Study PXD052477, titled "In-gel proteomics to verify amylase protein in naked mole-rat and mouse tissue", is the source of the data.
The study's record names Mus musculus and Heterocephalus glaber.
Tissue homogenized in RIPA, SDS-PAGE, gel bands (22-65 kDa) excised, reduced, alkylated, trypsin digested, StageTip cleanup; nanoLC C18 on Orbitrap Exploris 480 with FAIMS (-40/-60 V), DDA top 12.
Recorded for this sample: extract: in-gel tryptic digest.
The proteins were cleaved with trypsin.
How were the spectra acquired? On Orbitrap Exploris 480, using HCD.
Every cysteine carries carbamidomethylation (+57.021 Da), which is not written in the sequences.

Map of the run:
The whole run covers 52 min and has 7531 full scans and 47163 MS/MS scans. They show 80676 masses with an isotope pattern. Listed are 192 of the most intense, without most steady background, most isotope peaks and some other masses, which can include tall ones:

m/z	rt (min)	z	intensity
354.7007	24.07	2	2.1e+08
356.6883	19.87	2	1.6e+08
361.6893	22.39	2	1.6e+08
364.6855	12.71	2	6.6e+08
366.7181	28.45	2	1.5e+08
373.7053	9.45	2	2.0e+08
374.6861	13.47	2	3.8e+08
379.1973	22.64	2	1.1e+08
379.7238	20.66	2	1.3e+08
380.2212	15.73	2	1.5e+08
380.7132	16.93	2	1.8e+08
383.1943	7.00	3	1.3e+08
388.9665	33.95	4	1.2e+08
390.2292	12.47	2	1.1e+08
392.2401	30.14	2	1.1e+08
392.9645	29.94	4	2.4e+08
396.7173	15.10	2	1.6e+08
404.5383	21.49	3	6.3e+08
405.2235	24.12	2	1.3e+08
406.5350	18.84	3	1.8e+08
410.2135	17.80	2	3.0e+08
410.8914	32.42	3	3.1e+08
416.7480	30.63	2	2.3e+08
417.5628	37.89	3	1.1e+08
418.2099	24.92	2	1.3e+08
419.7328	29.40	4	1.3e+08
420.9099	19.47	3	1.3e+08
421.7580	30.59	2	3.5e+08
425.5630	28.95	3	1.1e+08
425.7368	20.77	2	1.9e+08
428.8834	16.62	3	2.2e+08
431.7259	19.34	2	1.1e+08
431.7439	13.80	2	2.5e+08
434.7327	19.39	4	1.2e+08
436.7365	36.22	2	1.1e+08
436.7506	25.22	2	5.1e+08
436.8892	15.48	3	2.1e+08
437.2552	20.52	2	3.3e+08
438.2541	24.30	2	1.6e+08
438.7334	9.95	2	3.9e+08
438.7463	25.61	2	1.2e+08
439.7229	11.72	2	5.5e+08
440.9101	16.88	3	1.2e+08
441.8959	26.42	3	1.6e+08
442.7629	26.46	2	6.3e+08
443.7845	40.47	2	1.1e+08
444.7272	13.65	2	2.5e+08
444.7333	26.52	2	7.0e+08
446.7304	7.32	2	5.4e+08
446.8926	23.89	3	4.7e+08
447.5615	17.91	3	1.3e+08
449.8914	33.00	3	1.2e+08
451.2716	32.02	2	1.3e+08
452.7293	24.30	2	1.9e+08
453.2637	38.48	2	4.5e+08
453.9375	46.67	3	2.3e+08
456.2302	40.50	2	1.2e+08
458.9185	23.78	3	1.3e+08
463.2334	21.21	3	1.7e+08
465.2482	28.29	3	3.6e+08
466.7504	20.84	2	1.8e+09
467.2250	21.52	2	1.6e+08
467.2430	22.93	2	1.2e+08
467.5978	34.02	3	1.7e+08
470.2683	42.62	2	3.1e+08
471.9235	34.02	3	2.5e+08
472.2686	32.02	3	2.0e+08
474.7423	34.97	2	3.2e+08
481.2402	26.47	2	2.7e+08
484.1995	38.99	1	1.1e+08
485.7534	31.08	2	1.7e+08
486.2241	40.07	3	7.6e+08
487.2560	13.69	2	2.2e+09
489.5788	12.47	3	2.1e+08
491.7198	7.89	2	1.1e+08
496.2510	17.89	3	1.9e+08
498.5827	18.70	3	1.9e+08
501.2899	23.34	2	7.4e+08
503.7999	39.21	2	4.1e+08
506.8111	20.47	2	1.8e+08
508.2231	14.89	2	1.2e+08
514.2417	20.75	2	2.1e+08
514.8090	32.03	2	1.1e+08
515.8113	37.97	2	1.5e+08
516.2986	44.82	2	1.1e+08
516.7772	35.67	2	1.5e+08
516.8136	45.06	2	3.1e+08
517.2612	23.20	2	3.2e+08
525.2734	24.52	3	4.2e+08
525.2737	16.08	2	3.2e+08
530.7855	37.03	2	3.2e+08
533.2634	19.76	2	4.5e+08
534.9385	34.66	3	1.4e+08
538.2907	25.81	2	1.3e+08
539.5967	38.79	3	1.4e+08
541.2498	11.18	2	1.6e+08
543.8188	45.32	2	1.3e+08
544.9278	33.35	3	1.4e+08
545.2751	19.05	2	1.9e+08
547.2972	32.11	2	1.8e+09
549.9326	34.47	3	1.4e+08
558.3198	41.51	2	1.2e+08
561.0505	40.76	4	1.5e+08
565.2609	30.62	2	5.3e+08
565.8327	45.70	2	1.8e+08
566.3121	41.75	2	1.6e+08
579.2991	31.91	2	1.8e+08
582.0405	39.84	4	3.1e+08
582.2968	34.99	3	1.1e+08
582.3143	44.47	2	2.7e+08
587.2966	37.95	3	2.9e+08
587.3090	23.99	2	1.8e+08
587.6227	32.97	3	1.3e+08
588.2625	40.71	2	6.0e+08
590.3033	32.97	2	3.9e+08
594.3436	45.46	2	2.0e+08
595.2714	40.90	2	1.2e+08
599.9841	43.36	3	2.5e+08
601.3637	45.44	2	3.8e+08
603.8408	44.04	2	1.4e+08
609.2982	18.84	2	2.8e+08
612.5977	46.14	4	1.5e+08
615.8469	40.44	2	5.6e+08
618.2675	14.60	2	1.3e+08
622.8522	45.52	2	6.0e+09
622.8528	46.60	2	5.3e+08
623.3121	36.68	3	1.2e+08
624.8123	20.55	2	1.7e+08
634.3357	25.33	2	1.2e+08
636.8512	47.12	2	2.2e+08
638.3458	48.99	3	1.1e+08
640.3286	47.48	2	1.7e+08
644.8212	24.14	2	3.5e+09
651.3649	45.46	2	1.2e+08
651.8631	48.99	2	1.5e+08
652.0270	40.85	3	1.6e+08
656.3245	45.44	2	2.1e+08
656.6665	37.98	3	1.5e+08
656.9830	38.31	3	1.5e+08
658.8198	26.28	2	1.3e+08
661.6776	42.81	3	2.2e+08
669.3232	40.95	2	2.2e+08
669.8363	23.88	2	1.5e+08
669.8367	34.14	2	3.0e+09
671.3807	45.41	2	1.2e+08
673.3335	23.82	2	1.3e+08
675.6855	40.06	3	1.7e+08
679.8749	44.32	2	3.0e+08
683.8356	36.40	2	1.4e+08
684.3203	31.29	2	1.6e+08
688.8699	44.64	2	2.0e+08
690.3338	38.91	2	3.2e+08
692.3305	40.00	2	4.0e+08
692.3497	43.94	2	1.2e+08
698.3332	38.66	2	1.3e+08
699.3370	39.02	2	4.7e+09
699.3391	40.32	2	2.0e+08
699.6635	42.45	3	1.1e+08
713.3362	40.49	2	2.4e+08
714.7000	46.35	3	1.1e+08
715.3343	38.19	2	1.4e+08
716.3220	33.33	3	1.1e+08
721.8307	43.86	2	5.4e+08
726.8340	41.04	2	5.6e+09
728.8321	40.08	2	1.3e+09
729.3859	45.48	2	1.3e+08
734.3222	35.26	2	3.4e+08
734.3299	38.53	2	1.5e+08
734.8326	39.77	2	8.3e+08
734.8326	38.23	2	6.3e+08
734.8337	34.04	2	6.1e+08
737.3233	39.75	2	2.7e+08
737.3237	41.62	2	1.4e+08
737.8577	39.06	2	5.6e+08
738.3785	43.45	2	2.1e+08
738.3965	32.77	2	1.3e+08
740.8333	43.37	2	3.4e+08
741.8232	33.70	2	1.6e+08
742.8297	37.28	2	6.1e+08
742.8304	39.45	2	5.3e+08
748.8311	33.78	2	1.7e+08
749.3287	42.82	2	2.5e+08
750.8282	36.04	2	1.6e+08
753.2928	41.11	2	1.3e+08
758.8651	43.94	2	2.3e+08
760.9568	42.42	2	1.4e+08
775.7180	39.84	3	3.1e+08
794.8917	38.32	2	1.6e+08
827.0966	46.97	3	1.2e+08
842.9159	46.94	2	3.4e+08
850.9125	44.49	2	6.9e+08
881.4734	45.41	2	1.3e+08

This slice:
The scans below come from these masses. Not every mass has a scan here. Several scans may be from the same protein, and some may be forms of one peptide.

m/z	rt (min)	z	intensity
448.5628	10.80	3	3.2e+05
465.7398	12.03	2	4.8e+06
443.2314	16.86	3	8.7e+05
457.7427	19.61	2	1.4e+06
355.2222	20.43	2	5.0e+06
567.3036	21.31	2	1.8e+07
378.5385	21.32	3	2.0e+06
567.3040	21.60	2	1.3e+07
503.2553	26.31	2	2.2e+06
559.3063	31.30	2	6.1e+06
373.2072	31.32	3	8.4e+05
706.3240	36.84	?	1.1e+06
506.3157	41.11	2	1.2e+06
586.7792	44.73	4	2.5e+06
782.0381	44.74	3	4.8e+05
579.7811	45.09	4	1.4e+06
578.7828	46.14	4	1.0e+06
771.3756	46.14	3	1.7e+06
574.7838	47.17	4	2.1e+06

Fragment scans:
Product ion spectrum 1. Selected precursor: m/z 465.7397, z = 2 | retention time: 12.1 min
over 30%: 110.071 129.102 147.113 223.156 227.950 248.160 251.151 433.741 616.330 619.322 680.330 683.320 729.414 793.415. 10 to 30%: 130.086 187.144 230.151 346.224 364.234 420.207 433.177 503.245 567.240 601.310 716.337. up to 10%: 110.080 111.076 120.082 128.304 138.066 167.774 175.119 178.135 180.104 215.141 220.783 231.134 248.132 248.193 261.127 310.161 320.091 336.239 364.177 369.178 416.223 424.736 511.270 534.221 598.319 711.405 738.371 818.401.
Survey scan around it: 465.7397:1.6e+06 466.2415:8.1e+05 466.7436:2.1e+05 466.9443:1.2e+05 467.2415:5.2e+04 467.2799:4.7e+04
What each peak is: 110.071 Imm-H | 111.076 Imm-H isotope | 129.102 y1-H2O | 130.086 y1-NH3 | 147.113 y1 | 223.156 a2 | 230.151 y2-H2O | 231.134 y2-NH3 | 248.160 y2 | 251.151 b2 | 261.127 internal IM[+15.9949] | 320.091 internal M[+15.9949]GD | 336.239 a3 | 346.224 b3-H2O | 364.234 b3 | 420.207 y4 | 433.177 internal IM[+15.9949]GD | 433.741 p-CH4SO(2+) | 503.245 y5-CH4SO | 511.270 b4 | 567.240 y5 | 616.330 y6-CH4SO | 619.322 b6-CH4SO | 680.330 y6 | 683.320 b6 | 729.414 y7-CH4SO | 793.415 y7
Proposed sequence: HLIM[+15.9949]GDTK
Conf.: very high, 99%

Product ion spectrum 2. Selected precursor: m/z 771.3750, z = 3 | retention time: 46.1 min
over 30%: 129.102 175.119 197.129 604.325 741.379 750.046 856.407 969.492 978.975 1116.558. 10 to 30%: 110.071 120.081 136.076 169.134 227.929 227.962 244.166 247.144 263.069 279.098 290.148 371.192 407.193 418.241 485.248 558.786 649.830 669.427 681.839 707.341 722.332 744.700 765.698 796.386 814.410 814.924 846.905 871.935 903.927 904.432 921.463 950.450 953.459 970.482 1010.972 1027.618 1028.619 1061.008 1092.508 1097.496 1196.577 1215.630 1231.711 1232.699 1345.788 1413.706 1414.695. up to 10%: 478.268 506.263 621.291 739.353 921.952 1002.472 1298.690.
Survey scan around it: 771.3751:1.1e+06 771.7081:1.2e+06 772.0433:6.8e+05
What each peak is: 110.071 Imm-H | 120.081 Imm-F | 136.076 Imm-Y | 175.119 y1 | 247.144 internal VF | 263.069 internal DM[+15.9949] | 279.098 internal YD | 290.148 y2 | 371.192 y5(2+) | 407.193 b3 | 418.241 y3 | 478.268 a4 | 485.248 y7(2+) | 506.263 b4 | 558.786 y8(2+) | 604.325 y4 | 621.291 b5 | 681.839 y10(2+) | 722.332 b6 | 739.353 y11(2+) | 741.379 y5 | 765.698 p-NH3(3+) | 856.407 y6 | 871.935 y14-CH4SO(2+) | 903.927 y14(2+) | 904.432 y14(2+) isotope | 921.463 y15-CH4SO(2+) | 950.450 b8 | 953.459 y15(2+) | 969.492 y7 | 978.975 y16-CH4SO(2+) | 1002.472 y16-NH3(2+) | 1010.972 y16(2+) | 1092.508 y17(2+) | 1097.496 b9 | 1116.558 y8 | 1215.630 y9
Proposed sequence: KYDVDTLDM[+15.9949]VFLDHWKDR
Conf.: very high, 99%

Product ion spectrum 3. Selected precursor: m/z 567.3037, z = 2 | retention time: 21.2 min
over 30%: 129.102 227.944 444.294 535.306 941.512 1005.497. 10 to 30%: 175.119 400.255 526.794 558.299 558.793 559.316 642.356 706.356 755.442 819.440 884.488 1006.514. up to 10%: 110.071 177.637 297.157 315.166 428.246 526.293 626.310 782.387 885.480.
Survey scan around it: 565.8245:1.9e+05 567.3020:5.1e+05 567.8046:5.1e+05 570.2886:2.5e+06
What each peak is: 175.119 y1 | 297.157 b3-H2O | 315.166 b3 | 400.255 a4 | 428.246 b4 | 444.294 y4 | 535.306 p-CH4SO(2+) | 558.299 p-H2O(2+) | 558.793 p-NH3(2+) | 559.316 y5 | 626.310 b6-CH4SO | 642.356 y6-CH4SO | 706.356 y6 | 755.442 y7-CH4SO | 819.440 y7 | 884.488 y8-CH4SO | 1005.497 y9
Proposed sequence: KGEIM[+15.9949]DGVIR
Conf.: very high, 99%

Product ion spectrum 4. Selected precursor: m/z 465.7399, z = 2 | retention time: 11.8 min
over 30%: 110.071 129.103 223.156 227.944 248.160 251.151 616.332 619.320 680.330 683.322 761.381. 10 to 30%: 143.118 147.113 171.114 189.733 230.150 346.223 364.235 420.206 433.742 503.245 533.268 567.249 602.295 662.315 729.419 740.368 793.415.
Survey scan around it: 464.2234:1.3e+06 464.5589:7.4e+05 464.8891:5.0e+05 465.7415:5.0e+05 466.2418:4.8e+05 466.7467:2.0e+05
The same precursor as scan 1 and at about the same time. Shared peaks include scan 1's b3, b6, y1, y2, y4, y5, y6 and y7.
What each peak is: 110.071 Imm-H | 129.103 y1-H2O | 147.113 y1 | 223.156 a2 | 230.150 y2-H2O | 248.160 y2 | 251.151 b2 | 346.223 b3-H2O | 364.235 b3 | 420.206 y4 | 433.742 p-CH4SO(2+) | 503.245 y5-CH4SO | 567.249 y5 | 616.332 y6-CH4SO | 619.320 b6-CH4SO | 662.315 y6-H2O | 680.330 y6 | 683.322 b6 | 729.419 y7-CH4SO | 793.415 y7
Proposed sequence: HLIM[+15.9949]GDTK
Conf.: very high, 99%

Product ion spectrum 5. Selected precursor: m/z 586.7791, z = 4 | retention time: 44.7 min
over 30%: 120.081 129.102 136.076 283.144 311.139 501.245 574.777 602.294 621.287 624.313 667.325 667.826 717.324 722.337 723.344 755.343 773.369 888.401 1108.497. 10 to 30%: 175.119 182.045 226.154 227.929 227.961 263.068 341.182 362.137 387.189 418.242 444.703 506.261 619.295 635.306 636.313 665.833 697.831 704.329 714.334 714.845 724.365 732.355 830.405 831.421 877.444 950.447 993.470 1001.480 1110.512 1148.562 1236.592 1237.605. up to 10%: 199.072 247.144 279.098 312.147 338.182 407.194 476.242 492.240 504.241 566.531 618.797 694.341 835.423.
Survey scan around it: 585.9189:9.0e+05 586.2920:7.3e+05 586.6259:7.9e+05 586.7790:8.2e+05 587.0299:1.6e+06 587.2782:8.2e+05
Compared with scan 2, this peptide measures about 31.98 Da heavier. The peaks in common include that scan's b3, b4, b5, b6, b8, y1 and y3. Shifted by that mass, divided by the ion's charge: that scan's y4 to 636.313, y5 to 773.369, y5(2+) to 387.189, y6 to 888.401, y7 to 1001.480.
What each peak is: 120.081 Imm-F | 136.076 Imm-Y | 175.119 y1 | 247.144 internal VF | 263.068 internal DM[+15.9949] | 279.098 internal YD | 362.137 internal DM[+15.9949]V | 387.189 y5(2+) | 407.194 b3 | 418.242 y3 | 444.703 y6(2+) | 492.240 y7-H2O(2+) | 501.245 y7(2+) | 506.261 b4 | 574.777 y8(2+) | 621.287 b5 | 624.313 y9(2+) | 636.313 y4 | 665.833 y10-CH4SO(2+) | 694.341 a6 | 697.831 y10(2+) | 704.329 b6-H2O | 722.337 b6 | 723.344 y11-CH4SO(2+) | 755.343 y11(2+) | 773.369 y5 | 835.423 b7 | 888.401 y6 | 950.447 b8 | 1001.480 y7 | 1108.497 y17(2+) | 1148.562 y8
Proposed sequence: KYDVDTLDM[+15.9949]VFLDHW[+31.9898]KDR
Conf.: high, 90%

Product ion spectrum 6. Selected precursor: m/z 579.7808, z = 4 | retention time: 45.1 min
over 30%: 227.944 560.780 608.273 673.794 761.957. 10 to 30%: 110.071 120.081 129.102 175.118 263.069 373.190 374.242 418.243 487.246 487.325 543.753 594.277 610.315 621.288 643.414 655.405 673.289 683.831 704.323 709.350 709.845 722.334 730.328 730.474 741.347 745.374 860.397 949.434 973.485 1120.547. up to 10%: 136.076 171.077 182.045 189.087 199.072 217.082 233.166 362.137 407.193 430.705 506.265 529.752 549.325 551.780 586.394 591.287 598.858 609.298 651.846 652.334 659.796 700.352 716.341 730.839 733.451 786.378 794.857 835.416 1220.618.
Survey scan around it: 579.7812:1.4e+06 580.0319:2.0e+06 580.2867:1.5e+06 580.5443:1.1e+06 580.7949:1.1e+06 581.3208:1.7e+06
Against scan 2, the neutral mass is about 3.99 Da heavier. Recurring here: that scan's b3, b4, b5, b6, y1 and y3. Shifted by that mass, divided by the ion's charge: scan 2's y5 to 745.374, y5(2+) to 373.190, y6 to 860.397, y7 to 973.485, y7(2+) to 487.246.
What each peak is: 110.071 Imm-H | 120.081 Imm-F | 136.076 Imm-Y | 175.118 y1 | 362.137 internal DM[+15.9949]V | 373.190 y5(2+) | 407.193 b3 | 418.243 y3 | 430.705 y6(2+) | 487.246 y7(2+) | 506.265 b4 | 551.780 y8-H2O(2+) | 560.780 y8(2+) | 591.287 y4-NH3 | 610.315 y9(2+) | 621.288 b5 | 683.831 y10(2+) | 704.323 b6-H2O | 709.350 y11-CH4SO(2+) | 709.845 y11-CH4SO(2+) isotope | 722.334 b6 | 741.347 y11(2+) | 745.374 y5 | 786.378 b13(2+) | 835.416 b7 | 860.397 y6 | 973.485 y7 | 1120.547 y8
Proposed sequence: KYDVDTLDM[+15.9949]VFLDHW[+3.9949]KDR
Conf.: high, 90%

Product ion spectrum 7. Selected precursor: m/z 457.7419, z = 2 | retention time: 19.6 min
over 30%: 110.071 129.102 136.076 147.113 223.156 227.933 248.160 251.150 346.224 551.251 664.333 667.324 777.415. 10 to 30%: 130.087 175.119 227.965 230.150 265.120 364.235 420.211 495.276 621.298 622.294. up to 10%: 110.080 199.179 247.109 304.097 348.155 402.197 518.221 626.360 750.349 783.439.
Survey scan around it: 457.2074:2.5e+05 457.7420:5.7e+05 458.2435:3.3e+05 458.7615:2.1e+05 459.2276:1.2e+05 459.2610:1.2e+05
Compared with scan 1, the neutral mass is about 16.00 Da lighter. Recurring here: scan 1's b2, b3, y1, y2 and y4. Moved by the same mass: scan 1's b4 to 495.276, b6 to 667.324, y5 to 551.251, y6 to 664.333, y7 to 777.415.
What each peak is: 110.071 Imm-H | 129.102 y1-H2O | 130.087 y1-NH3 | 147.113 y1 | 223.156 a2 | 230.150 y2-H2O | 248.160 y2 | 251.150 b2 | 304.097 internal MGD | 346.224 b3-H2O | 364.235 b3 | 402.197 y4-H2O | 420.211 y4 | 495.276 b4 | 551.251 y5 | 664.333 y6 | 667.324 b6 | 777.415 y7
Proposed sequence: HLIMGDTK
Conf.: very high, 99%

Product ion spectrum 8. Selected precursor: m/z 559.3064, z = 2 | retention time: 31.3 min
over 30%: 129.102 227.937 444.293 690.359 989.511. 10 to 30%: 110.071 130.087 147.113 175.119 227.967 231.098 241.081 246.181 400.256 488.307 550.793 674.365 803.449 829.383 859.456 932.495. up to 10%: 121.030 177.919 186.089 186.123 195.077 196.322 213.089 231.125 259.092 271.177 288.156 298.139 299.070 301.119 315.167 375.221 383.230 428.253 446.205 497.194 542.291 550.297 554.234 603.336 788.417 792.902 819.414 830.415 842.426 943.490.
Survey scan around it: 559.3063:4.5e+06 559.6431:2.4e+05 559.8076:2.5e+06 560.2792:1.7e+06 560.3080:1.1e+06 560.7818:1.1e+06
Relative to scan 3, this peptide measures about 15.99 Da lighter. Recurring here: scan 3's b3, b4, y1 and y4. Moved by the same mass: scan 3's y6 to 690.359, y7 to 803.449, y9 to 989.511.
What each peak is: 175.119 y1 | 186.123 b2 | 271.177 y2-NH3 | 298.139 b3-NH3 | 315.167 b3 | 400.256 a4 | 428.253 b4 | 444.293 y4 | 542.291 y5-NH3 | 550.297 p-H2O(2+) | 550.793 p-NH3(2+) | 690.359 y6 | 803.449 y7 | 830.415 b8 | 932.495 y8 | 943.490 b9 | 989.511 y9
Proposed sequence: KGEIMDGVIR
Conf.: very high, 99%

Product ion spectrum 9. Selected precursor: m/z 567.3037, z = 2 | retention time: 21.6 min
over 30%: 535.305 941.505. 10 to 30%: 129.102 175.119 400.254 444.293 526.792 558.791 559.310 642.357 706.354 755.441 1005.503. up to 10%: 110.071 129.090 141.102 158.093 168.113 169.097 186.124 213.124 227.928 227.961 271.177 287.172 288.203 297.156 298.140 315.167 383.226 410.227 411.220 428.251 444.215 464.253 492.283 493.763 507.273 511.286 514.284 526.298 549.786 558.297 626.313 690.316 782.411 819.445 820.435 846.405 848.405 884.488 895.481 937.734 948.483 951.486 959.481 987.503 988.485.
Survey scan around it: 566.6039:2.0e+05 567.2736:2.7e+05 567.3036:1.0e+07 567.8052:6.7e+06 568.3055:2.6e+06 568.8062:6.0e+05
The same precursor as scan 3 and at about the same time. Shared peaks include scan 3's b3, b4, y1, y4, y6, y7 and y9.
What each peak is: 158.093 y1-NH3 | 168.113 b2-H2O | 169.097 b2-NH3 | 175.119 y1 | 186.124 b2 | 271.177 y2-NH3 | 287.172 a3 | 288.203 y2 | 297.156 b3-H2O | 298.140 b3-NH3 | 315.167 b3 | 400.254 a4 | 410.227 y7(2+) | 411.220 b4-NH3 | 428.251 b4 | 444.293 y4 | 511.286 b5-CH4SO | 535.305 p-CH4SO(2+) | 558.297 p-H2O(2+) | 558.791 p-NH3(2+) | 626.313 b6-CH4SO | 642.357 y6-CH4SO | 690.316 b6 | 706.354 y6 | 755.441 y7-CH4SO | 819.445 y7 | 846.405 b8 | 884.488 y8-CH4SO | 941.505 y9-CH4SO | 948.483 y8 | 959.481 b9 | 987.503 y9-H2O | 988.485 y9-NH3 | 1005.503 y9
Proposed sequence: KGEIM[+15.9949]DGVIR
Conf.: very high, 99%

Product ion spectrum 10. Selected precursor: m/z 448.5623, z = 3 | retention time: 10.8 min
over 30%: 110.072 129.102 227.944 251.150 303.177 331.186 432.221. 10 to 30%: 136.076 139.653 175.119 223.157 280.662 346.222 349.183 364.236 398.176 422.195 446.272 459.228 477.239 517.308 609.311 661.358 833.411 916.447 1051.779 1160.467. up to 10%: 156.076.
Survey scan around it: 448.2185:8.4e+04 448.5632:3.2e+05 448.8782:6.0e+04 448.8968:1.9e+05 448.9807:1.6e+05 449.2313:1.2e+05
Against scan 4, this peptide measures about 413.20 Da heavier. Recurring here: that scan's b2 and b3. Moved by the same mass: scan 4's y2 to 661.358 (y5 here), y4 to 833.411 (y7 here).
What each peak is: 110.072 Imm-H | 175.119 y1 | 223.157 a2 | 251.150 b2 | 280.662 y4(2+) | 303.177 y2 | 331.186 y5(2+) | 346.222 b3-H2O | 364.236 b3 | 432.221 y3 | 661.358 y5 | 833.411 y7 | 916.447 y8-CH4SO
Proposed sequence: HLIM[+15.9949]GDTKEQR
Conf.: very high, 99%

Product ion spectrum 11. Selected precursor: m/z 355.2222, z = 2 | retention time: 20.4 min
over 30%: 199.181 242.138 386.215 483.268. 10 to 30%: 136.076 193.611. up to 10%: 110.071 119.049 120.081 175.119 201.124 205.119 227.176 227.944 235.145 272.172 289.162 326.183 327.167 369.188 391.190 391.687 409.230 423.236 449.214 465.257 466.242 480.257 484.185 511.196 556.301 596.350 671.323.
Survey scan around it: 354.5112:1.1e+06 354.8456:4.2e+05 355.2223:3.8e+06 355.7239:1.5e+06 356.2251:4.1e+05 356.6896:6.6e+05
What each peak is: 175.119 y1 | 193.611 y4(2+) | 199.181 a2 | 227.176 b2 | 242.138 y5(2+) | 289.162 y3 | 369.188 y4-NH3 | 386.215 y4 | 466.242 y5-NH3 | 483.268 y5 | 596.350 y6
Proposed sequence: LLPPGGR
Conf.: very high, 99%

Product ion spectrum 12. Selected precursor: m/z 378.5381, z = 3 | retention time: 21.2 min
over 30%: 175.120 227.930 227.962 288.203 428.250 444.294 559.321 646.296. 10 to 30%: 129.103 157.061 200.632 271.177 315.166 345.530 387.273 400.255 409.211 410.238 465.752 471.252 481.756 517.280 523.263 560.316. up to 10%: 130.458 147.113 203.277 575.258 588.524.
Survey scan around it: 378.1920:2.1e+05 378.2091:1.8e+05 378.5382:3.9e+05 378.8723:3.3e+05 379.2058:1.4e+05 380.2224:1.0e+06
The same neutral mass as scan 3, in a different charge state and at about the same time. Shared peaks include that scan's b3, b4, y1, y4 and y5.
What each peak is: 175.120 y1 | 271.177 y2-NH3 | 288.203 y2 | 315.166 b3 | 387.273 y3 | 400.255 a4 | 410.238 b4-H2O | 428.250 b4 | 444.294 y4 | 559.321 y5
Proposed sequence: KGEIM[+15.9949]DGVIR
Conf.: very high, 99%

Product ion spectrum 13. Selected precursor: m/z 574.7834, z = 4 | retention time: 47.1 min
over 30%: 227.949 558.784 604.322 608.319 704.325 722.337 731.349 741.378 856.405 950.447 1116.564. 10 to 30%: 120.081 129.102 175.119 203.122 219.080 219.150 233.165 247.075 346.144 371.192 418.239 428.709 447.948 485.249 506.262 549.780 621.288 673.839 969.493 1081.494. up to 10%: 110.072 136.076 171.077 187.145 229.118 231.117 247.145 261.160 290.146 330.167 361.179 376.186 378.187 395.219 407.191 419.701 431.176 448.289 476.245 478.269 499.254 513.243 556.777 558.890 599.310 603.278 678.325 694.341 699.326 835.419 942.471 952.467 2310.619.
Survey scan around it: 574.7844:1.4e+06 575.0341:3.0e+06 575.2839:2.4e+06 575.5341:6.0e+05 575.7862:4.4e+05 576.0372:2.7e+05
Relative to scan 2, the neutral mass is about 16.00 Da lighter. The peaks in common include that scan's y4, y5, y5(2+), y6, y7, y7(2+), y8 and y8(2+). Shifted by that mass, divided by the ion's charge: that scan's b9 to 1081.494, y10(2+) to 673.839, y11(2+) to 731.349.
What each peak is: 110.072 Imm-H | 120.081 Imm-F | 136.076 Imm-Y | 175.119 y1 | 203.122 internal MV-CO | 219.080 internal DM-CO | 219.150 internal VF-CO | 229.118 internal LD | 231.117 internal MV | 233.165 internal FL-CO | 247.075 internal DM | 247.145 internal VF | 261.160 internal FL | 290.146 y2 | 330.167 internal DTL | 346.144 internal DMV | 371.192 y5(2+) | 376.186 internal FLD | 378.187 internal MVF | 407.191 b3 | 418.239 y3 | 419.701 y6-H2O(2+) | 428.709 y6(2+) | 431.176 internal DVDT | 476.245 y7-H2O(2+) | 478.269 a4 | 485.249 y7(2+) | 506.262 b4 | 513.243 internal FLDH | 549.780 y8-H2O(2+) | 558.784 y8(2+) | 599.310 y9-H2O(2+) | 603.278 b5-H2O | 604.322 y4 | 608.319 y9(2+) | 621.288 b5 | 673.839 y10(2+) | 694.341 a6 | 704.325 b6-H2O | 722.337 b6 | 731.349 y11(2+) | 741.378 y5 | 835.419 b7 | 856.405 y6 | 950.447 b8 | 952.467 y7-NH3 | 969.493 y7 | 1081.494 b9 | 1116.564 y8
Proposed sequence: KYDVDTLDMVFLDHWKDR
Conf.: very high, 99%

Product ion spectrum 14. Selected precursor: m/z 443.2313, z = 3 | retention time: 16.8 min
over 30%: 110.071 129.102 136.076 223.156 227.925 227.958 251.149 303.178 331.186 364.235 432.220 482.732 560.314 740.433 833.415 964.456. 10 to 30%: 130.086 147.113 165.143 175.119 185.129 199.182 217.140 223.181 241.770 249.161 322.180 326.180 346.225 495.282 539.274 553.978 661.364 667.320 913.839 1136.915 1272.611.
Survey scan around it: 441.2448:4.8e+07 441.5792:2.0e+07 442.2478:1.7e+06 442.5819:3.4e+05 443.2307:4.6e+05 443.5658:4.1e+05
Relative to scan 10, the neutral mass is about 15.99 Da lighter. The peaks in common include scan 10's b2, b3, y1, y2, y3, y5, y5(2+) and y7.
What each peak is: 110.071 Imm-H | 175.119 y1 | 223.156 a2 | 251.149 b2 | 303.178 y2 | 322.180 y5-H2O(2+) | 331.186 y5(2+) | 346.225 b3-H2O | 364.235 b3 | 432.220 y3 | 482.732 y8(2+) | 495.282 b4 | 539.274 y9(2+) | 560.314 y4 | 661.364 y5 | 667.320 b6 | 833.415 y7 | 964.456 y8
Proposed sequence: HLIMGDTKEQR
Conf.: very high, 99%

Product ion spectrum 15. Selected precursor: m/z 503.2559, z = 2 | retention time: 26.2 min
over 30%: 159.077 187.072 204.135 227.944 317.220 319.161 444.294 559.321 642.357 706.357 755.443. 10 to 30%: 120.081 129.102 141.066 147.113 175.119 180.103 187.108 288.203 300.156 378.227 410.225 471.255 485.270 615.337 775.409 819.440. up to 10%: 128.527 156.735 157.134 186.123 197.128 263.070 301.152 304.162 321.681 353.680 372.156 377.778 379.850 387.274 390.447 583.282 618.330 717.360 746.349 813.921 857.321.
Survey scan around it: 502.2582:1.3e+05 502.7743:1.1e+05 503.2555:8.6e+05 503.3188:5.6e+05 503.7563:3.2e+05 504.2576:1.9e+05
Against scan 12, this peptide measures about 128.10 Da lighter. The peaks in common include that scan's y1, y2, y3, y4 and y5. Moved by the same mass: scan 12's b3 to 187.072 (b2 here), b4 to 300.156 (b3 here).
What each peak is: 159.077 a2 | 175.119 y1 | 187.072 b2 | 263.070 internal M[+15.9949]D | 288.203 y2 | 300.156 b3 | 321.681 y6-CH4SO(2+) | 353.680 y6(2+) | 378.227 y7-CH4SO(2+) | 387.274 y3 | 410.225 y7(2+) | 444.294 y4 | 471.255 p-CH4SO(2+) | 559.321 y5 | 642.357 y6-CH4SO | 706.357 y6 | 755.443 y7-CH4SO | 819.440 y7
Proposed sequence: GEIM[+15.9949]DGVIR
Conf.: very high, 99%

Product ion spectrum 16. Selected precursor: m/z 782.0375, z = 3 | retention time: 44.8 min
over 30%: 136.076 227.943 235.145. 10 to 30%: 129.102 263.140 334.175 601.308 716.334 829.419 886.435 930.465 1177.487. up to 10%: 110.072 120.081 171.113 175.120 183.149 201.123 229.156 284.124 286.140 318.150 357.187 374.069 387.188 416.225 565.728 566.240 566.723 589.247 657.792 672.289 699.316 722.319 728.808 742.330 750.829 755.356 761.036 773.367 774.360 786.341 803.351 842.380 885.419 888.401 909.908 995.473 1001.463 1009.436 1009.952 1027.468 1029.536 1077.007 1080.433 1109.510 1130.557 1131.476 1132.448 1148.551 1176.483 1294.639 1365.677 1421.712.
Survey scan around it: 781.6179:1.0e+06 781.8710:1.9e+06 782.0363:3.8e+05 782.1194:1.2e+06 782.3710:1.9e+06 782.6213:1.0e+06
What each peak is: 110.072 Imm-H | 120.081 Imm-F | 136.076 Imm-Y | 175.120 y1 | 387.188 y5(2+) | 755.356 y11(2+) | 773.367 y5 | 888.401 y6 | 1001.463 y7 | 1130.557 y8-H2O | 1148.551 y8
Proposed sequence: KYDVDTLDM[+15.9949]VFLDHW[+31.9898]KDR
Conf.: very low, 35%
Runners-up: another sequence or form [moderate, 65%]

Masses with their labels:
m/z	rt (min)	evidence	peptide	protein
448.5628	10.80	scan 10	HLIM[+15.9949]GDTKEQR	Comt
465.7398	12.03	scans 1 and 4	HLIM[+15.9949]GDTK	Comt
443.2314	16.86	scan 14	HLIMGDTKEQR	Comt
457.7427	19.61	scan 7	HLIMGDTK	Comt
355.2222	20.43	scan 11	LLPPGGR	Comt
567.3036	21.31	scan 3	KGEIM[+15.9949]DGVIR	Comt
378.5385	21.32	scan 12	KGEIM[+15.9949]DGVIR	Comt
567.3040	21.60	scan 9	KGEIM[+15.9949]DGVIR	Comt
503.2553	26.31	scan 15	GEIM[+15.9949]DGVIR	Comt
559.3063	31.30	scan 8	KGEIMDGVIR	Comt
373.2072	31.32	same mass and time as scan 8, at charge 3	KGEIMDGVIR	Comt
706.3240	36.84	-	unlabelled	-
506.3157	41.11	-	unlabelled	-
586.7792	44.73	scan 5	KYDVDTLDM[+15.9949]VFLDHW[+31.9898]KDR	Comt
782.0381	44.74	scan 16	KYDVDTLDM[+15.9949]VFLDHW[+31.9898]KDR (only a guess)	Comt, if the peptide is right
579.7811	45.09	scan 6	KYDVDTLDM[+15.9949]VFLDHW[+3.9949]KDR	Comt
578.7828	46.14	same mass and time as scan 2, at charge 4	KYDVDTLDM[+15.9949]VFLDHWKDR	Comt
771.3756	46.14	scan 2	KYDVDTLDM[+15.9949]VFLDHWKDR	Comt
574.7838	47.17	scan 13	KYDVDTLDMVFLDHWKDR	Comt

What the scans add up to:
- Scans 1, 2, 3, 4, 5, 6, 7, 8, 9, 10, 11, 12, 13, 14 and 15: 6 peptides of Catechol O-methyltransferase (Comt, A0AAX6QW47, Heterocephalus glaber). These scans cover residues 47-57, 95-104, 128-134 and 178-195 of its 263 residues. Scan 16 may belong here too.